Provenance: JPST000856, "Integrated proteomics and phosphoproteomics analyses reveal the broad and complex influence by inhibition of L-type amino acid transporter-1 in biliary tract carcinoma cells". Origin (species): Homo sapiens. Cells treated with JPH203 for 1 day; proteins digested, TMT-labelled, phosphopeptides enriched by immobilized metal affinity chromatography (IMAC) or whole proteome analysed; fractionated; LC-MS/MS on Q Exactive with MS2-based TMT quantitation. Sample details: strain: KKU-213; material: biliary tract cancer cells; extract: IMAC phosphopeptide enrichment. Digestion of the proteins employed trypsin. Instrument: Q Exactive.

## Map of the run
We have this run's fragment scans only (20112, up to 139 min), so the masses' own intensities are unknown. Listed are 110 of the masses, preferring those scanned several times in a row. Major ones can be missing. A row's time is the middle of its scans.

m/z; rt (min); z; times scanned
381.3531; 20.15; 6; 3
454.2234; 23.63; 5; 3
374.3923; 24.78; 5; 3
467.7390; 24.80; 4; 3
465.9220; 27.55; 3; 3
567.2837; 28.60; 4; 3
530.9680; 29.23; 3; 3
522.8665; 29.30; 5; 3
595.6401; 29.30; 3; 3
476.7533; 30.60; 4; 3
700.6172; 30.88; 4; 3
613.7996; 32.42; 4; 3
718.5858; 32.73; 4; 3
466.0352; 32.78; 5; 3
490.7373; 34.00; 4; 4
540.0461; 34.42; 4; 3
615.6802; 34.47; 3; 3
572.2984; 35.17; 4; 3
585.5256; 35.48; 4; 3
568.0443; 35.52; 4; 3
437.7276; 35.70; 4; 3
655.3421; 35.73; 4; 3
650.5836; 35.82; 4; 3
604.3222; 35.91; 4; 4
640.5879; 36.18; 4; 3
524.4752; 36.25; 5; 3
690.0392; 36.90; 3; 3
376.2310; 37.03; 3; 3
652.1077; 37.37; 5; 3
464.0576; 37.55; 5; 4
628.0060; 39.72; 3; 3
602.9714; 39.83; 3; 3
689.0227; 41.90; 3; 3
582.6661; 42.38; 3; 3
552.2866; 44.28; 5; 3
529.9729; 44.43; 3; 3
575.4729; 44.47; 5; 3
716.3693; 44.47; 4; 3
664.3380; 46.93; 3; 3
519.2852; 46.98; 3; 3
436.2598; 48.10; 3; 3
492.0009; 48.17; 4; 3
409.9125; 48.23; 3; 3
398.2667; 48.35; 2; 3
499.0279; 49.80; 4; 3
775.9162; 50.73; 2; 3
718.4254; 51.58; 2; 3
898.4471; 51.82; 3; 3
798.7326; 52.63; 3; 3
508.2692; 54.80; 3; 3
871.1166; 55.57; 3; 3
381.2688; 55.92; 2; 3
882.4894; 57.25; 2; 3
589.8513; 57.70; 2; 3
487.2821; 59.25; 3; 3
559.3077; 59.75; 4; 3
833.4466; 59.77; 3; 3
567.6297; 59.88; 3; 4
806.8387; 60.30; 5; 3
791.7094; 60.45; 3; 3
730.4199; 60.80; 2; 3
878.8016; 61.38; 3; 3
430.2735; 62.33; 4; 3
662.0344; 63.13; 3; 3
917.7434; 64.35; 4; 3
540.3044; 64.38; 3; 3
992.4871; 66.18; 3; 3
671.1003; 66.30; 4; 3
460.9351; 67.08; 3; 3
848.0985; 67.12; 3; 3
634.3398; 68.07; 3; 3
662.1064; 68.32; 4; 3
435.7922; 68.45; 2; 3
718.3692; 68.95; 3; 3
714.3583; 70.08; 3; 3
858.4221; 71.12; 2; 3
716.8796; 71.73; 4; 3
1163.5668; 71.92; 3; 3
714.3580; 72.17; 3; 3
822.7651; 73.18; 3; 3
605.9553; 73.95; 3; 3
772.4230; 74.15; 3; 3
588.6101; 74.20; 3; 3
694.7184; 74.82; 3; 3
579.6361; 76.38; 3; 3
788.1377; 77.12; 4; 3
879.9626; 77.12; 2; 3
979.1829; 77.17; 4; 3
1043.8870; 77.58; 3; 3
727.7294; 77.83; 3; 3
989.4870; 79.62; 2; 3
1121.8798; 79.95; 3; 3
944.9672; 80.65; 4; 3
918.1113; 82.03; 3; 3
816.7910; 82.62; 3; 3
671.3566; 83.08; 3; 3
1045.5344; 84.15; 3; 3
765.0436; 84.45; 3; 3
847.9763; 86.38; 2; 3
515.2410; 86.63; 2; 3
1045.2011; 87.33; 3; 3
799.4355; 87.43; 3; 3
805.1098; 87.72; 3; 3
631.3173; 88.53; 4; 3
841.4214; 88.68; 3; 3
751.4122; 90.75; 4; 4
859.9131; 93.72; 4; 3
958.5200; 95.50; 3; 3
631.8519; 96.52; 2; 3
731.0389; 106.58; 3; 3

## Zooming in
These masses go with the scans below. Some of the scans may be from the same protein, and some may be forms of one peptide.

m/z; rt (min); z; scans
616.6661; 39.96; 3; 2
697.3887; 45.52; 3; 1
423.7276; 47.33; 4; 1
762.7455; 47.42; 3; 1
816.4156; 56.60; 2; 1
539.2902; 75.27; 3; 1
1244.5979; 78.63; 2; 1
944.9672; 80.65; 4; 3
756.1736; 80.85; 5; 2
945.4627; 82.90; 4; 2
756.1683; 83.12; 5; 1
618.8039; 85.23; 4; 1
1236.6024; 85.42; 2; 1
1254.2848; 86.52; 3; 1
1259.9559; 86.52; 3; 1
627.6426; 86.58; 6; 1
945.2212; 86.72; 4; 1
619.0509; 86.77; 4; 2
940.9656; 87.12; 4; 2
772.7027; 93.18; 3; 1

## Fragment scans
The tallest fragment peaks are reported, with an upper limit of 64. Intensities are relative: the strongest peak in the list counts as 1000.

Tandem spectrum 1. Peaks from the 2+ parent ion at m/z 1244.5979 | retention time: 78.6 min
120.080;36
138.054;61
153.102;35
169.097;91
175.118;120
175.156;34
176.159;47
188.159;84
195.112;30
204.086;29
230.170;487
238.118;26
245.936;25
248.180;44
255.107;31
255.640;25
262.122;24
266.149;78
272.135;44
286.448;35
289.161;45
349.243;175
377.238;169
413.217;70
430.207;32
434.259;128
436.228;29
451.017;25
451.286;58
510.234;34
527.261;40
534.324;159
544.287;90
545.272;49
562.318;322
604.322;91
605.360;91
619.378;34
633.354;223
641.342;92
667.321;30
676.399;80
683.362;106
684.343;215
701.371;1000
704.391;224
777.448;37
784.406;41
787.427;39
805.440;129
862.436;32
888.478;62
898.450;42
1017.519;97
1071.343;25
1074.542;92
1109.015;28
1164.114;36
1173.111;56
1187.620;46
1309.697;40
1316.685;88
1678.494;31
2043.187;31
Shortlist:
1. (tmt)-FGQAATM(ox)EGIGAIGGT(ph)PPAFNR - secure, 99%
From: Non-POU domain-containing octamer-binding protein (NONO, Q15233)
Peak annotations: 120.08 [imm F], 169.10 [internal-PA], 175.12 [y1], 195.11 [internal-PP], 230.17 [intact tag], 266.15 [internal-PPA], 272.14 [y2-NH3], 289.16 [y2], 349.24 [a1], 377.24 [b1], 413.22 [internal-PPAF], 430.21 [internal-PAFN], 434.26 [b2], 436.23 [y3], 527.26 [internal-PPAFN], 534.32 [a3], 562.32 [b3], 604.32 [y5], 605.36 [a4], 633.35 [b4], 667.32 [y13-NH3++], 676.40 [a5], 684.34 [y6-NH3], 701.37 [y6], 704.39 [b5], 777.45 [a6], 784.41 [y7-H3PO4], 787.43 [b6-H2O], 805.44 [b6], 888.48 [b7-CH4SO], 898.45 [y9-H3PO4], 1017.52 [b8-CH4SO], 1074.54 [b9-CH4SO], 1187.62 [b10-CH4SO], 1309.70 [y14-H3PO4]

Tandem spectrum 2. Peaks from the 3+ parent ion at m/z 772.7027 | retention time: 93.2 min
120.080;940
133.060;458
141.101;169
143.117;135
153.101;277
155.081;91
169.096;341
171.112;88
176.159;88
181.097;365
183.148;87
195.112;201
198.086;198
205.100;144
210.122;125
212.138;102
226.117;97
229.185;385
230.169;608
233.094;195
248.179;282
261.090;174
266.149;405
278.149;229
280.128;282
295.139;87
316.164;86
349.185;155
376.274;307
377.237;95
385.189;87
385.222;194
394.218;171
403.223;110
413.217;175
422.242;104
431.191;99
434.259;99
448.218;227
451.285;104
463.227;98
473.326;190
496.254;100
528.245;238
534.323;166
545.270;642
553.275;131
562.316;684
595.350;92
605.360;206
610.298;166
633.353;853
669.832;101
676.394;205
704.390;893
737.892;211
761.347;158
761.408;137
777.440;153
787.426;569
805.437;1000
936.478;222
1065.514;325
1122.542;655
Relative to scan 1, the neutral mass is about 172.09 Da lighter. Shared peaks include that scan's b1, b2, b3, b4, b5 and b6.
Shortlist:
1. (tmt)-FGQAATMEGIGAIGGT(ph)PPAFN - secure, 99%
From: Non-POU domain-containing octamer-binding protein (NONO, Q15233)
Peak annotations: 120.08 [imm F], 133.06 [y1], 141.10 [internal-PA-CO], 143.12 [internal-GI-CO], 169.10 [internal-PA], 171.11 [internal-GI], 195.11 [internal-PP], 205.10 [internal-TM-CO], 230.17 [intact tag], 233.09 [internal-TM], 261.09 [internal-ME], 266.15 [internal-PPA], 280.13 [y2], 316.16 [internal-PAF], 377.24 [b1], 413.22 [internal-PPAF], 431.19 [y4-NH3], 434.26 [b2], 448.22 [y4], 528.25 [y5-NH3], 534.32 [a3], 545.27 [y5], 562.32 [b3], 605.36 [a4], 633.35 [b4], 676.39 [a5], 704.39 [b5], 777.44 [a6], 787.43 [b6-H2O], 805.44 [b6], 936.48 [b7], 1065.51 [b8], 1122.54 [b9]

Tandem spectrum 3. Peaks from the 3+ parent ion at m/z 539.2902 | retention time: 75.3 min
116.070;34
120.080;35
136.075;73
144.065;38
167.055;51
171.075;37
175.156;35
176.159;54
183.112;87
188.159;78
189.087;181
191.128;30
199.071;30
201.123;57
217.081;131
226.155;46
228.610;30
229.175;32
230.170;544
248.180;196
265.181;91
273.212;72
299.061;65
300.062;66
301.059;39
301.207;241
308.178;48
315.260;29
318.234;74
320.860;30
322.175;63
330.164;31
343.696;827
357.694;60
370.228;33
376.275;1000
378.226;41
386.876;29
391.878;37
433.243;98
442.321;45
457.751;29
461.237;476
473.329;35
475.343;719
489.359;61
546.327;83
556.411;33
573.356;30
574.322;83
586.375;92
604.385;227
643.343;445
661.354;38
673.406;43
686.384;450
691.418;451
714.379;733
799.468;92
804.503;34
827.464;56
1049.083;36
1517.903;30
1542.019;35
Shortlist:
1. (tmt)-AC(cam)LS(ph)ALSEVK(tmt) - secure, 99%
From: Phosphatidylinositol 4-kinase alpha (PI4KA, P42356)
Peak annotations: 183.11 [internal-LS-H2O], 189.09 [internal-SE-CO], 199.07 [internal-SE-H2O], 201.12 [internal-LS], 217.08 [internal-SE], 230.17 [intact tag], 273.21 [a1], 301.21 [b1], 330.16 [internal-LSE], 376.28 [y1], 433.24 [a2], 461.24 [b2], 475.34 [y2], 546.33 [a3], 574.32 [b3], 586.38 [y3-H2O], 604.39 [y3], 643.34 [b4-H3PO4], 673.41 [y4-H2O], 691.42 [y4], 714.38 [b5-H3PO4], 804.50 [y5], 827.46 [b6-H3PO4]

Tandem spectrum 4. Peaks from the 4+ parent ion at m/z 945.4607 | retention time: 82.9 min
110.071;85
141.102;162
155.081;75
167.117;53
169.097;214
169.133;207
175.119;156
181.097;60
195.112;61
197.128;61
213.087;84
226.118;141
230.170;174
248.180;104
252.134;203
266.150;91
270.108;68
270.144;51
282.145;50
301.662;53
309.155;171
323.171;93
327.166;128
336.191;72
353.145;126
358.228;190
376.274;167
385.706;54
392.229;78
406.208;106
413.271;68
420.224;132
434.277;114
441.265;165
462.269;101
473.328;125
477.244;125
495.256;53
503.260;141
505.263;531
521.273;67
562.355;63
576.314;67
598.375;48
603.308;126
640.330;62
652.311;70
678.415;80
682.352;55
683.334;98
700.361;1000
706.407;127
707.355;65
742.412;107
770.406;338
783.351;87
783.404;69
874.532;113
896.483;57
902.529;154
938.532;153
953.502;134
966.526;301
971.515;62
Shortlist:
1. (tmt)-GAM(ox)PPAPVPAGTPAPPGPATMMPDGTLGLT(ph)PPTTER picked at isotope +2 - probable, 85%
2. another sequence or form - outside chance, 15%
From: Non-POU domain-containing octamer-binding protein (NONO, Q15233)
Peak annotations: 175.12 [y1], 226.12 [internal-PAG], 230.17 [intact tag], 252.13 [internal-PPG], 266.15 [internal-PPA], 270.11 [internal-PDG], 270.14 [internal-TPA], 323.17 [internal-APPG], 327.17 [internal-PAGT], 358.23 [b2], 420.22 [internal-PAPPG], 441.27 [b3-CH4SO], 462.27 [internal-PPAPV], 495.26 [internal-PAGTPA], 505.26 [b3], 521.27 [internal-PPGPAT], 603.31 [y5], 682.35 [y6-H2O], 683.33 [y6-NH3], 700.36 [y6], 706.41 [b6-CH4SO], 742.41 [a6], 770.41 [b6], 783.40 [y7-H3PO4], 896.48 [y8-H3PO4], 902.53 [b8-CH4SO], 938.53 [a8], 953.50 [y9-H3PO4], 966.53 [b8]

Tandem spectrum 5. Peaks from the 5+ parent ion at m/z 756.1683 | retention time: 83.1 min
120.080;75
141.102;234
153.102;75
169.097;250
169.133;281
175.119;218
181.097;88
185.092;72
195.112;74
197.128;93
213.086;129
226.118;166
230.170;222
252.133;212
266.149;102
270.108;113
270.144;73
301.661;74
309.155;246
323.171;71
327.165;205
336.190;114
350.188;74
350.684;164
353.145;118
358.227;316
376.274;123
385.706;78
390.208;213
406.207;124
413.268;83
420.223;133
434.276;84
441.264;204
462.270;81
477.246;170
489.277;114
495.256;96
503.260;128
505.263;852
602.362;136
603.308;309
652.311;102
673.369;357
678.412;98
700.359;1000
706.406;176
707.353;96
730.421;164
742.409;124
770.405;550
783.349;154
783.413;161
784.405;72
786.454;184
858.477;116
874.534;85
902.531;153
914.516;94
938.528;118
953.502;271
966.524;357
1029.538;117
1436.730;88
Shortlist:
1. (tmt)-GAM(ox)PPAPVPAGTPAPPGPATMMPDGTLGLT(ph)PPTTER - probable, 85%
2. another sequence or form - outside chance, 15%
From: Non-POU domain-containing octamer-binding protein (NONO, Q15233)
Peak annotations: 175.12 [y1], 226.12 [internal-PAG], 230.17 [intact tag], 252.13 [internal-PPG], 266.15 [internal-PPA], 270.11 [internal-PDG], 270.14 [internal-TPA], 323.17 [internal-APPG], 327.17 [internal-PAGT], 350.68 [y6++], 358.23 [b2], 420.22 [internal-PAPPG], 441.26 [b3-CH4SO], 462.27 [internal-PPAPV], 495.26 [internal-PAGTPA], 505.26 [b3], 603.31 [y5], 700.36 [y6], 706.41 [b6-CH4SO], 742.41 [a6], 770.41 [b6], 902.53 [b8-CH4SO], 938.53 [a8], 953.50 [y9-H3PO4], 966.52 [b8], 1436.73 [y14-H3PO4]

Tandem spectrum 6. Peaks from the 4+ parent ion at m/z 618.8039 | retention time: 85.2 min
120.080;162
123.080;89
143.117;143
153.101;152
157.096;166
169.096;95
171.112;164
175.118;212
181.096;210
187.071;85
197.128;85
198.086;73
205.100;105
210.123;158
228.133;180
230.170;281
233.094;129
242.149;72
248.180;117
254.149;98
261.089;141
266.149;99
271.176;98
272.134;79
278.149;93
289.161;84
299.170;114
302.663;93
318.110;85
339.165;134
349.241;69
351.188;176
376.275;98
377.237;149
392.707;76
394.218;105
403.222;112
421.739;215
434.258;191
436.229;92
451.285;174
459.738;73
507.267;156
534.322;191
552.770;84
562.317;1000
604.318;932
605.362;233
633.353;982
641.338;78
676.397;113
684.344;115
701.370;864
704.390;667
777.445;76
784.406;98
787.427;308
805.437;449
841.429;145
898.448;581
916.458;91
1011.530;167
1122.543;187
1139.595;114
Compared with scan 1, the neutral mass is about 15.99 Da lighter. Shared peaks include that scan's b4, b5, b6, y1, y2, y3, y5 and y6.
Shortlist:
1. (tmt)-FGQAATMEGIGAIGGT(ph)PPAFNR - secure, 99%
From: Non-POU domain-containing octamer-binding protein (NONO, Q15233)
Peak annotations: 120.08 [imm F], 143.12 [internal-GI-CO], 169.10 [internal-PA], 171.11 [internal-GI], 175.12 [y1], 187.07 [internal-EG], 205.10 [internal-TM-CO], 228.13 [internal-GIG], 230.17 [intact tag], 233.09 [internal-TM], 242.15 [internal-IGA], 261.09 [internal-ME], 266.15 [internal-PPA], 272.13 [y2-NH3], 289.16 [y2], 299.17 [internal-GIGA], 302.66 [y5++], 318.11 [internal-MEG], 349.24 [a1], 351.19 [y6++], 377.24 [b1], 392.71 [y7-H3PO4++], 434.26 [b2], 436.23 [y3], 507.27 [y4], 534.32 [a3], 562.32 [b3], 604.32 [y5], 605.36 [a4], 633.35 [b4], 676.40 [a5], 684.34 [y6-NH3], 701.37 [y6], 704.39 [b5], 777.45 [a6], 784.41 [y7-H3PO4], 787.43 [b6-H2O], 805.44 [b6], 841.43 [y8-H3PO4], 898.45 [y9-H3PO4], 1011.53 [y10-H3PO4], 1122.54 [b9], 1139.60 [y12-H3PO4]

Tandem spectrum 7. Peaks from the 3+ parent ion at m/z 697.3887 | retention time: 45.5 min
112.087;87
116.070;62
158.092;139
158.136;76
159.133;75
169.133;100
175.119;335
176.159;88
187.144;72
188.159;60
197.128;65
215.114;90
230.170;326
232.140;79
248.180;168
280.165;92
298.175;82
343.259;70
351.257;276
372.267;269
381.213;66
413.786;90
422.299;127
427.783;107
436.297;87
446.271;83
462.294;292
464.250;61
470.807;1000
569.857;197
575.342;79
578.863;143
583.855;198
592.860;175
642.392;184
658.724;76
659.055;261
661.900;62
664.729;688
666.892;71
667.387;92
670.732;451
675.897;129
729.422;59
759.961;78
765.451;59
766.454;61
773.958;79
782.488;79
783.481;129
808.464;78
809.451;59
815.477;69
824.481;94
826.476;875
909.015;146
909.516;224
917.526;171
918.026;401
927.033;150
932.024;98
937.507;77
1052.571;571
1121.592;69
Shortlist:
1. (tmt)-K(tmt)RQS(ph)PEPSPVTLGR - secure, 99%
From: Bromodomain adjacent to zinc finger domain protein 1A (BAZ1A, Q9NRL2)
Peak annotations: 112.09 [imm R-NH3], 158.09 [y1-NH3], 169.13 [internal-PV-CO], 175.12 [y1], 197.13 [internal-PV], 215.11 [y2-NH3], 230.17 [intact tag], 232.14 [y2], 280.17 [internal-PVT-H2O], 298.18 [internal-PVT], 372.27 [b2++], 381.21 [internal-PSPV], 427.78 [b3-NH3++], 436.30 [b3++], 446.27 [y4], 470.81 [b4-H3PO4++], 583.86 [b6-H3PO4++], 642.39 [y6], 664.73 [prec-H3PO4+++], 675.90 [b8-H3PO4++], 729.42 [y7], 773.96 [b10-H3PO4++], 808.46 [y8-H2O], 809.45 [y8-NH3], 824.48 [b11-H3PO4++], 826.48 [y8], 937.51 [y9-H2O], 1052.57 [y10], 1121.59 [y11-H3PO4]

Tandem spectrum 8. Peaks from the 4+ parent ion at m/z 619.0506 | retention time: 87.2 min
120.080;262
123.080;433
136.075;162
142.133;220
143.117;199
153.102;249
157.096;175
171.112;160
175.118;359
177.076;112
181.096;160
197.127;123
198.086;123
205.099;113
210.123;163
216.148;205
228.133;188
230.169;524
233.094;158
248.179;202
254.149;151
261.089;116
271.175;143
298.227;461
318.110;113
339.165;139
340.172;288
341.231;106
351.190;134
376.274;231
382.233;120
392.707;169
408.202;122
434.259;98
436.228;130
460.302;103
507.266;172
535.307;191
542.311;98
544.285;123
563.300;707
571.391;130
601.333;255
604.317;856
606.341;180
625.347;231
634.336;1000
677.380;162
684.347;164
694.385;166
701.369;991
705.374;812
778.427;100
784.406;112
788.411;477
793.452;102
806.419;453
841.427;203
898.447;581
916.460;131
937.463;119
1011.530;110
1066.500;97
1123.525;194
Against scan 6, the neutral mass is about 0.99 Da heavier. Shared peaks include scan 6's b2, y1, y3, y4, y5, y6 and y6++. Shifted by that mass: that scan's b3 to 563.30, b4 to 634.34, b5 to 705.37.
Shortlist:
1. (tmt)-FGQ(deam)AAT(ph)MEGIGAIGGTPPAFNR - probable, 90%
From: Non-POU domain-containing octamer-binding protein (NONO, Q15233)
Peak annotations: 120.08 [imm F], 143.12 [internal-GI-CO], 171.11 [internal-GI], 175.12 [y1], 228.13 [internal-GIG], 230.17 [intact tag], 233.09 [internal-ME-CO], 261.09 [internal-ME], 318.11 [internal-MEG], 351.19 [y6++], 392.71 [y7-H2O++], 434.26 [b2], 436.23 [y3], 507.27 [y4], 535.31 [a3], 563.30 [b3], 604.32 [y5], 606.34 [a4], 634.34 [b4], 677.38 [a5], 684.35 [y6-NH3], 701.37 [y6], 705.37 [b5], 784.41 [y7-H2O], 788.41 [b6-H3PO4], 841.43 [y8-H2O], 898.45 [y9-H2O], 916.46 [y9], 1011.53 [y10-H2O]

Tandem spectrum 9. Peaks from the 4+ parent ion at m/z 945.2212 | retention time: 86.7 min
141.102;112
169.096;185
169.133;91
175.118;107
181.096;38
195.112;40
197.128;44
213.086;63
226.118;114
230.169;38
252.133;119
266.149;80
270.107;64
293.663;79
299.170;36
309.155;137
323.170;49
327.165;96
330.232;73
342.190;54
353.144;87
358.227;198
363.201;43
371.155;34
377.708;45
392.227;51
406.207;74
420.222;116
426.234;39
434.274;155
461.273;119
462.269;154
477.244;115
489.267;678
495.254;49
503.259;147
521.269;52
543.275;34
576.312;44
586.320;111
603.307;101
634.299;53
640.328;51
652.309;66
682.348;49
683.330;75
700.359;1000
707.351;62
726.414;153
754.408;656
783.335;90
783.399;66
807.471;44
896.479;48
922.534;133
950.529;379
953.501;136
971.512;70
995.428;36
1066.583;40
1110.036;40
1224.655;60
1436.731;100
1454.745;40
Shortlist:
1. (tmt)-GAMPPAPVPAGTPAPPGPATMM(ox)PDGTLGLT(ph)PPTTER picked at isotope +1 - probable, 90%
From: Non-POU domain-containing octamer-binding protein (NONO, Q15233)
Peak annotations: 141.10 [internal-PA-CO], 169.10 [internal-PA], 169.13 [internal-PV-CO], 175.12 [y1], 195.11 [internal-PP], 197.13 [internal-PV], 213.09 [internal-PD], 226.12 [internal-PAG], 230.17 [intact tag], 252.13 [internal-PPG], 266.15 [internal-PPA], 270.11 [internal-PDG], 323.17 [internal-APPG], 327.17 [internal-PAGT], 330.23 [a2], 358.23 [b2], 363.20 [internal-PPAP], 371.16 [internal-PDGT], 420.22 [internal-PAPPG], 461.27 [a3], 462.27 [internal-PPAPV], 489.27 [b3], 495.25 [internal-PAGTPA], 521.27 [internal-PPGPAT], 586.32 [b4], 603.31 [y5], 682.35 [y6-H2O], 683.33 [y6-NH3], 700.36 [y6], 726.41 [a6], 754.41 [b6], 783.40 [y7-H3PO4], 896.48 [y8-H3PO4], 922.53 [a8], 950.53 [b8], 953.50 [y9-H3PO4], 1066.58 [y10-H3PO4], 1224.66 [y12-H3PO4], 1436.73 [y14-H3PO4]

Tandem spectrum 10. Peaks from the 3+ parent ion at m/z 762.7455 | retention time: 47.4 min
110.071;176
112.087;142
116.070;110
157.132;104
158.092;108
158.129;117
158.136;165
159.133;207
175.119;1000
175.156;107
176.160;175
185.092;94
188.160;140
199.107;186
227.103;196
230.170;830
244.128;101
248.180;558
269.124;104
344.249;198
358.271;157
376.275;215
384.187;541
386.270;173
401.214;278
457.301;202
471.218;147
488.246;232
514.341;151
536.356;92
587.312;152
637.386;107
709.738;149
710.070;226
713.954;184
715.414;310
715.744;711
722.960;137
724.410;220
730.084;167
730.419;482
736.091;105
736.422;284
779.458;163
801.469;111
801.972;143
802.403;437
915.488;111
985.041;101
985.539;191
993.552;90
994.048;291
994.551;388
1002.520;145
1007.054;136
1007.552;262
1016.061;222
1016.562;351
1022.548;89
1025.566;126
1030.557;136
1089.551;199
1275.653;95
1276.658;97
Shortlist:
1. (tmt)-RK(tmt)TS(ph)SVSSISQVSPER - probable, 85%
2. (tmt)-RK(tmt)T(ph)SSVSSISQVSPER - outside chance, 10%
The peaks do not settle the modification site.
From: Phosphatidylinositol 4-kinase alpha (PI4KA, P42356)
Peak annotations (first sequence): 112.09 [imm R-NH3], 158.09 [y1-NH3], 175.12 [y1], 230.17 [intact tag], 384.19 [y3-NH3], 386.27 [b1], 401.21 [y3], 457.30 [b4-H3PO4++], 471.22 [y4-NH3], 488.25 [y4], 587.31 [y5], 637.39 [b8-H3PO4++], 730.08 [prec-H3PO4+++], 801.47 [b11-H3PO4++], 801.97 [b11-H3PO4++ isotope], 802.40 [y7], 915.49 [y8], 994.55 [b4-NH3], 1002.52 [y9], 1089.55 [y10], 1275.65 [y12], 1276.66 [y12 isotope]

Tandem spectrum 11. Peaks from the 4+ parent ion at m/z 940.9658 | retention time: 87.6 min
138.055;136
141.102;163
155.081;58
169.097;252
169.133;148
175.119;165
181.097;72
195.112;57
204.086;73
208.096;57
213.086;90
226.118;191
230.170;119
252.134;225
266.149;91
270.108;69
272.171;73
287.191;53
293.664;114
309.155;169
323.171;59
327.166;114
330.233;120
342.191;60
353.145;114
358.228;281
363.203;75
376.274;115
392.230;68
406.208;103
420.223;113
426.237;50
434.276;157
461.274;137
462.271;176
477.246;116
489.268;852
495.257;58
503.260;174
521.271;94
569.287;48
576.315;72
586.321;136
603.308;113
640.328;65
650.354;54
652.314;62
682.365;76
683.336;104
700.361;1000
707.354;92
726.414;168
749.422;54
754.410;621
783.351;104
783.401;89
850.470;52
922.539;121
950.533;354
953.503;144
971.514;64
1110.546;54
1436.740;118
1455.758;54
Compared with scan 5, the neutral mass is about 15.97 Da lighter. Recurring here: that scan's b2, y1, y5 and y6. Shifted by that mass: that scan's b8 to 950.53.
Shortlist:
1. (tmt)-GAMPPAPVPAGTPAPPGPATMMPDGTLGLT(ph)PPTTER - favoured, 75%
2. (tmt)-GAMPPAPVPAGT(ph)PAPPGPATMMPDGTLGLTPPTTER - outside chance, 5%
3. (tmt)-GAMPPAPVPAGTPAPPGPATMMPDGT(ph)LGLTPPTTER - outside chance, 5%
The peaks do not settle the modification site.
From: Non-POU domain-containing octamer-binding protein (NONO, Q15233)
Peak annotations (first sequence): 141.10 [internal-PA-CO], 155.08 [internal-PG], 169.10 [internal-PA], 175.12 [y1], 195.11 [internal-PP], 213.09 [internal-PD], 226.12 [internal-PAG], 230.17 [intact tag], 252.13 [internal-PPG], 266.15 [internal-PPA], 270.11 [internal-PDG], 287.19 [b1], 323.17 [internal-APPG], 327.17 [internal-PAGT], 330.23 [a2], 358.23 [b2], 363.20 [internal-PPAP], 420.22 [internal-PAPPG], 461.27 [a3], 462.27 [internal-PPAPV], 489.27 [b3], 495.26 [internal-PAGTPA], 521.27 [internal-PPGPAT], 586.32 [b4], 603.31 [y5], 683.34 [y6-NH3], 700.36 [y6], 726.41 [a6], 754.41 [b6], 783.40 [y7-H3PO4], 922.54 [a8], 950.53 [b8], 953.50 [y9-H3PO4], 1436.74 [y14-H3PO4]

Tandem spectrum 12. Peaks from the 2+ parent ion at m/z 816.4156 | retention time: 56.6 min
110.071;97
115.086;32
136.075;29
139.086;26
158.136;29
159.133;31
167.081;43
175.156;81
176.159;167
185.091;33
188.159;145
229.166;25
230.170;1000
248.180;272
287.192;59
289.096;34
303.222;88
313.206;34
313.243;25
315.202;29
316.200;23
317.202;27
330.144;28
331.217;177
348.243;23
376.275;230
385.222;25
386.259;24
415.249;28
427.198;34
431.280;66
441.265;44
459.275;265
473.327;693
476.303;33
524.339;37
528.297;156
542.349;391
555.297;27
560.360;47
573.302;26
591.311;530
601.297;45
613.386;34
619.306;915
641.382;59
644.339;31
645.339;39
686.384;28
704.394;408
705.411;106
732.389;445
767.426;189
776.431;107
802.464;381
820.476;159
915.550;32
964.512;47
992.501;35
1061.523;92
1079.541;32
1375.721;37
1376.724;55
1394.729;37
Shortlist:
1. (tmt)-TQC(cam)IPYS(ph)PK(tmt) - secure, 99%
From: TATA box-binding protein-associated factor RNA polymerase I subunit D (TAF1D, Q9H5J8)
Peak annotations: 136.08 [imm Y], 230.17 [intact tag], 289.10 [internal-QC(cam)], 303.22 [a1], 331.22 [b1], 376.28 [y1], 431.28 [a2], 441.27 [b2-H2O], 459.28 [b2], 473.33 [y2], 542.35 [y3-H3PO4], 591.31 [a3], 601.30 [b3-H2O], 619.31 [b3], 704.39 [a4], 705.41 [y4-H3PO4], 732.39 [b4], 767.43 [prec-H3PO4++], 802.46 [y5-H3PO4], 915.55 [y6-H3PO4], 964.51 [a6], 992.50 [b6], 1061.52 [b7-H3PO4]

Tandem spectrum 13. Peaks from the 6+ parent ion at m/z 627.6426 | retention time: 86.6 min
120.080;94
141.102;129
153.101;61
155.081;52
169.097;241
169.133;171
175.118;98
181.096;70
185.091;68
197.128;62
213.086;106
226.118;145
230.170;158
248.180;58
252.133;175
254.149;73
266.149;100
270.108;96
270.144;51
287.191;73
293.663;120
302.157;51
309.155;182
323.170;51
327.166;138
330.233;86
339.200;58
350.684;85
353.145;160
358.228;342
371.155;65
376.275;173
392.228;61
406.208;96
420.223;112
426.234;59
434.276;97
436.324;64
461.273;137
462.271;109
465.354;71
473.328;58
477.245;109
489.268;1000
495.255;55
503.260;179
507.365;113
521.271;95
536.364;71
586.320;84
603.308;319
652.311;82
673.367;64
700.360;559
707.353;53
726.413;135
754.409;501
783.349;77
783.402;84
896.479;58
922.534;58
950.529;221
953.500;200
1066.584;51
Relative to scan 5, this peptide measures about 15.99 Da lighter. Shared peaks include that scan's b2, y1, y5, y6 and y6++. Shifted by that mass: that scan's b3 to 489.27, b6 to 754.41, b8 to 950.53.
Shortlist:
1. (tmt)-GAMPPAPVPAGTPAPPGPATMMPDGTLGLT(ph)PPTTER - probable, 90%
From: Non-POU domain-containing octamer-binding protein (NONO, Q15233)
Peak annotations: 141.10 [internal-PA-CO], 155.08 [internal-PG], 169.10 [internal-PA], 169.13 [internal-PV-CO], 175.12 [y1], 185.09 [internal-PD-CO], 197.13 [internal-PV], 213.09 [internal-PD], 226.12 [internal-PAG], 230.17 [intact tag], 252.13 [internal-PPG], 266.15 [internal-PPA], 270.11 [internal-PDG], 270.14 [internal-TPA], 287.19 [b1], 302.16 [y5++], 323.17 [internal-APPG], 327.17 [internal-PAGT], 330.23 [a2], 350.68 [y6++], 358.23 [b2], 371.16 [internal-PDGT], 420.22 [internal-PAPPG], 461.27 [a3], 462.27 [internal-PPAPV], 489.27 [b3], 495.26 [internal-PAGTPA], 521.27 [internal-PPGPAT], 586.32 [b4], 603.31 [y5], 700.36 [y6], 726.41 [a6], 754.41 [b6], 783.40 [y7-H3PO4], 896.48 [y8-H3PO4], 922.53 [a8], 950.53 [b8], 953.50 [y9-H3PO4], 1066.58 [y10-H3PO4]

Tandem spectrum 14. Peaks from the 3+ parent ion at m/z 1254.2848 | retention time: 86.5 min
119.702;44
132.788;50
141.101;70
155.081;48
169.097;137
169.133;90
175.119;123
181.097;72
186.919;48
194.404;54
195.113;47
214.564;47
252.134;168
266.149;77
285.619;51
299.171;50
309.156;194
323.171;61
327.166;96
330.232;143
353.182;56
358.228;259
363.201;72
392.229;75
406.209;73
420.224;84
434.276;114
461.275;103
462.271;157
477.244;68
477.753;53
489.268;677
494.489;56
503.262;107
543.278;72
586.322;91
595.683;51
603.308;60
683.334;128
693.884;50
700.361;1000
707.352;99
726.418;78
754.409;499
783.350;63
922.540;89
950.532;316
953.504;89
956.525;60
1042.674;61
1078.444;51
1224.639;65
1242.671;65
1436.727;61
The same neutral mass as scan 13, at another charge and at about the same time. Recurring here: that scan's b2, b3, b4, b6, b8, y1, y5 and y6.
Shortlist:
1. (tmt)-GAMPPAPVPAGTPAPPGPATMMPDGTLGLT(ph)PPTTER - favoured, 65%
2. (tmt)-GAMPPAPVPAGT(ph)PAPPGPATMMPDGTLGLTPPTTER - outside chance, 20%
3. another sequence or form - outside chance, 15%
The peaks do not settle the modification site.
From: Non-POU domain-containing octamer-binding protein (NONO, Q15233)
Peak annotations (first sequence): 141.10 [internal-PA-CO], 155.08 [internal-PG], 169.10 [internal-PA], 175.12 [y1], 195.11 [internal-PP], 252.13 [internal-PPG], 266.15 [internal-PPA], 323.17 [internal-APPG], 327.17 [internal-PAGT], 330.23 [a2], 358.23 [b2], 363.20 [internal-PPAP], 420.22 [internal-PAPPG], 461.28 [a3], 462.27 [internal-PPAPV], 489.27 [b3], 586.32 [b4], 603.31 [y5], 683.33 [y6-NH3], 700.36 [y6], 726.42 [a6], 754.41 [b6], 922.54 [a8], 950.53 [b8], 953.50 [y9-H3PO4], 1436.73 [y14-H3PO4]

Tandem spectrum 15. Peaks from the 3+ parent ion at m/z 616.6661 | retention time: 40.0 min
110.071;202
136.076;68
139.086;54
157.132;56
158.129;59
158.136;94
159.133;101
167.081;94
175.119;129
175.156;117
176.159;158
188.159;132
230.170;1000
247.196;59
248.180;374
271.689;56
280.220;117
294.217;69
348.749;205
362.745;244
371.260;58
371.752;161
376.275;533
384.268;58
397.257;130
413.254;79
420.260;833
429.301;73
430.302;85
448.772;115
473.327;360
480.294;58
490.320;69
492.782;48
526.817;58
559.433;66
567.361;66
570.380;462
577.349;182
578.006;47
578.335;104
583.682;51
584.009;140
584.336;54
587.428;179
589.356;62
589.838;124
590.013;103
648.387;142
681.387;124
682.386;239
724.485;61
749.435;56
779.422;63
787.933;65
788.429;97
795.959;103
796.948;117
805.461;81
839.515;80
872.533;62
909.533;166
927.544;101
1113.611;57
Shortlist:
1. (tmt)-RRLS(ph)YNTASNK(tmt) - favoured, 65%
2. (tmt)-RRLSY(ph)NTASNK(tmt) - outside chance, 25%
3. (tmt)-RRLSYNT(ph)ASNK(tmt) - outside chance, 5%
The peaks do not settle the modification site.
From: Large ribosomal subunit protein eL34 (RPL34, P49207)
Peak annotations (first sequence): 136.08 [imm Y], 230.17 [intact tag], 271.69 [b2++], 362.75 [b4-H3PO4++], 376.28 [y1], 490.32 [y2], 577.35 [y3], 584.01 [prec-H3PO4+++], 648.39 [y4], 749.44 [y5]

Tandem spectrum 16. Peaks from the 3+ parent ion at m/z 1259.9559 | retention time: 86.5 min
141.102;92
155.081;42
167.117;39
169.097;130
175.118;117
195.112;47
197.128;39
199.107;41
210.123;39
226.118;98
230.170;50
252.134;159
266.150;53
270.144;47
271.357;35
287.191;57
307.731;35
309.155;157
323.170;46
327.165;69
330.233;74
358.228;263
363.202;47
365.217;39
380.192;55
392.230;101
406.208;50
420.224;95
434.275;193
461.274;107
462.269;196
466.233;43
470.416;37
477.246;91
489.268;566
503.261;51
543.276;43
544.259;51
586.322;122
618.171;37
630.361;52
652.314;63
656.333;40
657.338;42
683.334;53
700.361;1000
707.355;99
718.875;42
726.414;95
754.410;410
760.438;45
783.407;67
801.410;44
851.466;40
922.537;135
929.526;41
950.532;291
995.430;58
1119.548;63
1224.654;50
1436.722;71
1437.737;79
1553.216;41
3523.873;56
Shortlist:
1. (tmt)-GAMPPAPVPAGTPAPPGPATMM(ox)PDGT(ph)LGLTPPTTER picked at isotope +1 - uncertain, 60%
2. (tmt)-GAMPPAPVPAGTPAPPGPATMM(ox)PDGTLGLT(ph)PPTTER picked at isotope +1 - outside chance, 20%
3. another sequence or form - outside chance, 20%
The peaks do not settle the modification site.
From: Non-POU domain-containing octamer-binding protein (NONO, Q15233), if the peptide is right
Peak annotations (first sequence): 141.10 [internal-PA-CO], 155.08 [internal-PG], 167.12 [internal-PP-CO], 169.10 [internal-PA], 175.12 [y1], 195.11 [internal-PP], 197.13 [internal-PV], 199.11 [internal-TP], 226.12 [internal-PAG], 230.17 [intact tag], 252.13 [internal-PPG], 266.15 [internal-PPA], 270.14 [internal-TPA], 287.19 [b1], 323.17 [internal-APPG], 327.17 [internal-PAGT], 330.23 [a2], 358.23 [b2], 363.20 [internal-PPAP], 365.22 [internal-PAPV], 420.22 [internal-PAPPG], 461.27 [a3], 462.27 [internal-PPAPV], 489.27 [b3], 586.32 [b4], 683.33 [y6-NH3], 700.36 [y6], 718.88 [y14-H3PO4++], 726.41 [a6], 754.41 [b6], 801.41 [y7], 851.47 [b7], 922.54 [a8], 950.53 [b8], 1224.65 [y12-H3PO4], 1436.72 [y14-H3PO4], 1437.74 [y14-H3PO4 isotope]

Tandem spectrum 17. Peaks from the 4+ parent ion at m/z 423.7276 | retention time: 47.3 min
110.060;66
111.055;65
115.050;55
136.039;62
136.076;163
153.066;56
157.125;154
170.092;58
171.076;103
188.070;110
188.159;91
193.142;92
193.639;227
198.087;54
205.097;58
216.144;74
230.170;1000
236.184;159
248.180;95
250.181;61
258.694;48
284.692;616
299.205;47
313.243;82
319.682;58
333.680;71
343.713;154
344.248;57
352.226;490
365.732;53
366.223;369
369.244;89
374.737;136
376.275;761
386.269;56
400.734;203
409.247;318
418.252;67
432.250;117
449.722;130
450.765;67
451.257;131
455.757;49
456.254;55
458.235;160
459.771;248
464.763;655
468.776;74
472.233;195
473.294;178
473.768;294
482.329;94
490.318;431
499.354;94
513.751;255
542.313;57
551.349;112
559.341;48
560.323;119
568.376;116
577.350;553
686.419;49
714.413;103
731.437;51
Shortlist:
1. (tmt)-RLS(ph)YNTASNK(tmt) - secure, 99%
From: Large ribosomal subunit protein eL34 (RPL34, P49207)
Peak annotations: 136.08 [imm Y], 193.64 [b1++], 230.17 [intact tag], 250.18 [b2++], 284.69 [b3-H3PO4++], 333.68 [b3++], 366.22 [b4-H3PO4++], 376.28 [y1], 386.27 [b1], 472.23 [b5++], 473.29 [y2-NH3], 473.77 [b6-H3PO4++], 482.33 [b2-NH3], 490.32 [y2], 499.35 [b2], 513.75 [b6-H2O++], 559.34 [y3-H2O], 560.32 [y3-NH3], 568.38 [b3-H3PO4], 577.35 [y3], 731.44 [b4-H3PO4]

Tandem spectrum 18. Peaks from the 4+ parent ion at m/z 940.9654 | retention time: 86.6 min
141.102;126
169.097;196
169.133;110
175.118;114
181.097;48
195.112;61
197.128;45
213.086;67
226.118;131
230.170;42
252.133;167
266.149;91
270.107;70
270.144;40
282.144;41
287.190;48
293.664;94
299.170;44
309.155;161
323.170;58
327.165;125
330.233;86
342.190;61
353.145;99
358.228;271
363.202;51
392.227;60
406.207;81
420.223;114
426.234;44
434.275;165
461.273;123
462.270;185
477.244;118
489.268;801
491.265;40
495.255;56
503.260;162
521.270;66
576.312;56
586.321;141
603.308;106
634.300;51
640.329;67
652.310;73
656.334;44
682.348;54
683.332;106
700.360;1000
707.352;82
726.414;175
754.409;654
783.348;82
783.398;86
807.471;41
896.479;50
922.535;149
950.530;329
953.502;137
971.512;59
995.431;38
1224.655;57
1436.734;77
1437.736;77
The same neutral mass as scan 13, in a different charge state and at about the same time. Shared peaks include that scan's b2, b3, b4, b6, b8, y1, y5 and y6.
Shortlist:
1. (tmt)-GAMPPAPVPAGTPAPPGPATMMPDGTLGLT(ph)PPTTER - probable, 90%
From: Non-POU domain-containing octamer-binding protein (NONO, Q15233)
Peak annotations: 141.10 [internal-PA-CO], 169.10 [internal-PA], 169.13 [internal-PV-CO], 175.12 [y1], 195.11 [internal-PP], 197.13 [internal-PV], 213.09 [internal-PD], 226.12 [internal-PAG], 230.17 [intact tag], 252.13 [internal-PPG], 266.15 [internal-PPA], 270.11 [internal-PDG], 270.14 [internal-TPA], 287.19 [b1], 323.17 [internal-APPG], 327.17 [internal-PAGT], 330.23 [a2], 358.23 [b2], 363.20 [internal-PPAP], 420.22 [internal-PAPPG], 461.27 [a3], 462.27 [internal-PPAPV], 489.27 [b3], 495.26 [internal-PAGTPA], 521.27 [internal-PPGPAT], 586.32 [b4], 603.31 [y5], 682.35 [y6-H2O], 683.33 [y6-NH3], 700.36 [y6], 726.41 [a6], 754.41 [b6], 783.40 [y7-H3PO4], 896.48 [y8-H3PO4], 922.54 [a8], 950.53 [b8], 953.50 [y9-H3PO4], 1224.66 [y12-H3PO4], 1436.73 [y14-H3PO4], 1437.74 [y14-H3PO4 isotope]

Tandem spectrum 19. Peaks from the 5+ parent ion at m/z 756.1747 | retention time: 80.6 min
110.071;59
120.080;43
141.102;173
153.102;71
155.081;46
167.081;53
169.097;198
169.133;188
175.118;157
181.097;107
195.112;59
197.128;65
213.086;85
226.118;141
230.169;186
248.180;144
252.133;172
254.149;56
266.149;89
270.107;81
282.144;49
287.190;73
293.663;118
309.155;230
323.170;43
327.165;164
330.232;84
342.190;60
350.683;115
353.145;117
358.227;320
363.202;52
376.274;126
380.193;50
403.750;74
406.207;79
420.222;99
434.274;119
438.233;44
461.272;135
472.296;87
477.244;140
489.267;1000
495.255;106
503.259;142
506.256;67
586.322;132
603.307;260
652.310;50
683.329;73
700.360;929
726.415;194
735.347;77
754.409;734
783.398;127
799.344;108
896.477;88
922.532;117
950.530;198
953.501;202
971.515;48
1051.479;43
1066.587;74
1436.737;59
The same precursor as scan 5, but 3 min earlier. A modification may sit on another residue here, which would move the fragments between the two sites. The peaks in common include that scan's b2, y1, y5, y6 and y6++.
Shortlist:
1. (tmt)-GAMPPAPVPAGTPAPPGPATMM(ox)PDGTLGLT(ph)PPTTER - probable, 90%
From: Non-POU domain-containing octamer-binding protein (NONO, Q15233)
Peak annotations: 141.10 [internal-PA-CO], 155.08 [internal-PG], 169.10 [internal-PA], 169.13 [internal-PV-CO], 175.12 [y1], 195.11 [internal-PP], 197.13 [internal-PV], 213.09 [internal-PD], 226.12 [internal-PAG], 230.17 [intact tag], 252.13 [internal-PPG], 266.15 [internal-PPA], 270.11 [internal-PDG], 287.19 [b1], 323.17 [internal-APPG], 327.17 [internal-PAGT], 330.23 [a2], 350.68 [y6++], 358.23 [b2], 363.20 [internal-PPAP], 420.22 [internal-PAPPG], 461.27 [a3], 489.27 [b3], 495.26 [internal-PAGTPA], 506.26 [y4], 586.32 [b4], 603.31 [y5], 683.33 [y6-NH3], 700.36 [y6], 726.42 [a6], 754.41 [b6], 783.40 [y7-H3PO4], 896.48 [y8-H3PO4], 922.53 [a8], 950.53 [b8], 953.50 [y9-H3PO4], 1051.48 [y9], 1066.59 [y10-H3PO4], 1436.74 [y14-H3PO4]

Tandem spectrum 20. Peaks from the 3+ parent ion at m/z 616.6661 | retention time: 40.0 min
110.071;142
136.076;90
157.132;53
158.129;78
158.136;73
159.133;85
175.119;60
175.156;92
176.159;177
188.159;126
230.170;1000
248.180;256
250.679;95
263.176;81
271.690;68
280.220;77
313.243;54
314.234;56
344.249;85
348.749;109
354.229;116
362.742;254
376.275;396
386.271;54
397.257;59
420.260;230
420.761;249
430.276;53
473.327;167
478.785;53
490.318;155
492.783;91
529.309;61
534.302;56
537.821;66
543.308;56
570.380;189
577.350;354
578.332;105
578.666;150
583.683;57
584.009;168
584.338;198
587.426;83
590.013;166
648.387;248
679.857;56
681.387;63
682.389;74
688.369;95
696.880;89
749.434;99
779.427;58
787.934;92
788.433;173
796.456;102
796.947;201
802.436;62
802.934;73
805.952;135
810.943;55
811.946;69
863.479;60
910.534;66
Compared with scan 17, this peptide measures about 156.10 Da heavier. Shared peaks include scan 17's b1, y1, y2 and y3. Moved by the same mass, divided by the ion's charge: scan 17's b1++ to 271.69 (b2++ here).
Shortlist:
1. (tmt)-RRLS(ph)YNTASNK(tmt) - probable, 95%
From: Large ribosomal subunit protein eL34 (RPL34, P49207)
Peak annotations: 136.08 [imm Y], 230.17 [intact tag], 263.18 [b2-NH3++], 271.69 [b2++], 362.74 [b4-H3PO4++], 376.28 [y1], 386.27 [b1], 490.32 [y2], 577.35 [y3], 584.01 [prec-H3PO4+++], 584.34 [prec-H3PO4+++ isotope], 648.39 [y4], 749.43 [y5], 863.48 [y6]

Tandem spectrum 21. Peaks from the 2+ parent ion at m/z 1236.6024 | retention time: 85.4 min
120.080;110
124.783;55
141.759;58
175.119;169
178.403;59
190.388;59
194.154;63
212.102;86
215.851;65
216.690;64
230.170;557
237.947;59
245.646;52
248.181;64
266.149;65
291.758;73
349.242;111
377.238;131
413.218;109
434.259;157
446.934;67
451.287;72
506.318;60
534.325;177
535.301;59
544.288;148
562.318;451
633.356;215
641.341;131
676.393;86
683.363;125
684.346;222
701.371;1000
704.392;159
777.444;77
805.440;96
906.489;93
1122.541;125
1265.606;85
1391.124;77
The same neutral mass as scan 6, in a different charge state and at about the same time. Recurring here: scan 6's b2, b3, b4, b5, b6, b9, y1 and y6.
Shortlist:
1. (tmt)-FGQAATMEGIGAIGGT(ph)PPAFNR - probable, 90%
From: Non-POU domain-containing octamer-binding protein (NONO, Q15233)
Peak annotations: 120.08 [imm F], 175.12 [y1], 230.17 [intact tag], 266.15 [internal-PPA], 349.24 [a1], 377.24 [b1], 413.22 [internal-PPAF], 434.26 [b2], 534.33 [a3], 562.32 [b3], 633.36 [b4], 676.39 [a5], 684.35 [y6-NH3], 701.37 [y6], 704.39 [b5], 777.44 [a6], 805.44 [b6], 1122.54 [b9]

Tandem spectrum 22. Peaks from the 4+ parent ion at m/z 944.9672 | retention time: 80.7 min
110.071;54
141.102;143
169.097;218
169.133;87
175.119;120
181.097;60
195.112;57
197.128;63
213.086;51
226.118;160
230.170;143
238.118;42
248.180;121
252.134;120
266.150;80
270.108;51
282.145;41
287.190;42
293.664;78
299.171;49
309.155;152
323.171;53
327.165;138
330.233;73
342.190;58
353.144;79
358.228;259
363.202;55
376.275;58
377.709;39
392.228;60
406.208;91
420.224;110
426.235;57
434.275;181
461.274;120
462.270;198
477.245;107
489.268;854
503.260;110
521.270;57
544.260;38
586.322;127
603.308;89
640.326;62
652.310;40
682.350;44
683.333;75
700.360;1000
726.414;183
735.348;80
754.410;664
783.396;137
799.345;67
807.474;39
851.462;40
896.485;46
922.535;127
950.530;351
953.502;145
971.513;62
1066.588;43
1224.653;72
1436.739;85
Same neutral mass as scan 19, in a different charge state and at about the same time. Shared peaks include that scan's b2, b3, b4, b6, b8, y1, y5 and y6.
Shortlist:
1. (tmt)-GAMPPAPVPAGTPAPPGPATMM(ox)PDGTLGLT(ph)PPTTER - probable, 90%
From: Non-POU domain-containing octamer-binding protein (NONO, Q15233)
Peak annotations: 141.10 [internal-PA-CO], 169.10 [internal-PA], 169.13 [internal-PV-CO], 175.12 [y1], 195.11 [internal-PP], 197.13 [internal-PV], 213.09 [internal-PD], 226.12 [internal-PAG], 230.17 [intact tag], 252.13 [internal-PPG], 266.15 [internal-PPA], 270.11 [internal-PDG], 287.19 [b1], 323.17 [internal-APPG], 327.17 [internal-PAGT], 330.23 [a2], 358.23 [b2], 363.20 [internal-PPAP], 420.22 [internal-PAPPG], 461.27 [a3], 462.27 [internal-PPAPV], 489.27 [b3], 521.27 [internal-PPGPAT], 586.32 [b4], 603.31 [y5], 682.35 [y6-H2O], 683.33 [y6-NH3], 700.36 [y6], 726.41 [a6], 754.41 [b6], 783.40 [y7-H3PO4], 851.46 [b7], 896.49 [y8-H3PO4], 922.54 [a8], 950.53 [b8], 953.50 [y9-H3PO4], 1066.59 [y10-H3PO4], 1224.65 [y12-H3PO4], 1436.74 [y14-H3PO4]

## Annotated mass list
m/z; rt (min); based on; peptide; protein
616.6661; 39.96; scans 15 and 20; (tmt)-RRLS(ph)YNTASNK(tmt); RPL34
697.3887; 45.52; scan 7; (tmt)-K(tmt)RQS(ph)PEPSPVTLGR; BAZ1A
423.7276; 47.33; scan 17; (tmt)-RLS(ph)YNTASNK(tmt); RPL34
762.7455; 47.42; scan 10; (tmt)-RK(tmt)TS(ph)SVSSISQVSPER (site uncertain); PI4KA
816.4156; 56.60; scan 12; (tmt)-TQC(cam)IPYS(ph)PK(tmt); TAF1D
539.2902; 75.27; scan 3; (tmt)-AC(cam)LS(ph)ALSEVK(tmt); PI4KA
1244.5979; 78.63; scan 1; (tmt)-FGQAATM(ox)EGIGAIGGT(ph)PPAFNR; NONO
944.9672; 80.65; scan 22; (tmt)-GAMPPAPVPAGTPAPPGPATMM(ox)PDGTLGLT(ph)PPTTER; NONO
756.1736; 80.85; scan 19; (tmt)-GAMPPAPVPAGTPAPPGPATMM(ox)PDGTLGLT(ph)PPTTER; NONO
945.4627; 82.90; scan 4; (tmt)-GAM(ox)PPAPVPAGTPAPPGPATMMPDGTLGLT(ph)PPTTER picked at isotope +2; NONO
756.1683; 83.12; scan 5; (tmt)-GAM(ox)PPAPVPAGTPAPPGPATMMPDGTLGLT(ph)PPTTER; NONO
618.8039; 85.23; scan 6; (tmt)-FGQAATMEGIGAIGGT(ph)PPAFNR; NONO
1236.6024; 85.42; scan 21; (tmt)-FGQAATMEGIGAIGGT(ph)PPAFNR; NONO
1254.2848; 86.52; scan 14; (tmt)-GAMPPAPVPAGTPAPPGPATMMPDGTLGLT(ph)PPTTER (site uncertain); NONO
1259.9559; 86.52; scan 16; (tmt)-GAMPPAPVPAGTPAPPGPATMM(ox)PDGT(ph)LGLTPPTTER picked at isotope +1 (uncertain); NONO, if the peptide is right
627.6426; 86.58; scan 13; (tmt)-GAMPPAPVPAGTPAPPGPATMMPDGTLGLT(ph)PPTTER; NONO
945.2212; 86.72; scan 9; (tmt)-GAMPPAPVPAGTPAPPGPATMM(ox)PDGTLGLT(ph)PPTTER picked at isotope +1; NONO
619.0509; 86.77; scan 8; (tmt)-FGQ(deam)AAT(ph)MEGIGAIGGTPPAFNR; NONO
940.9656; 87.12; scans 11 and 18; (tmt)-GAMPPAPVPAGTPAPPGPATMMPDGTLGLT(ph)PPTTER; NONO
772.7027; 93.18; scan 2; (tmt)-FGQAATMEGIGAIGGT(ph)PPAFN; NONO

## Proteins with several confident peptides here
- Scans 1, 2, 4, 5, 6, 8, 9, 11, 13, 14, 18, 19, 21 and 22: 3 peptides of Non-POU domain-containing octamer-binding protein (NONO, Q15233). These scans cover residues 399-456 of its 471 residues. Scan 16 may belong here too.
- Scans 3 and 10: 2 peptides of Phosphatidylinositol 4-kinase alpha (PI4KA, P42356). These scans cover residues 253-268 and 1760-1769 of its 2102 residues.
- Scans 15, 17 and 20: 2 peptides of Large ribosomal subunit protein eL34 (RPL34, P49207). These scans cover residues 9-19 of its 117 residues.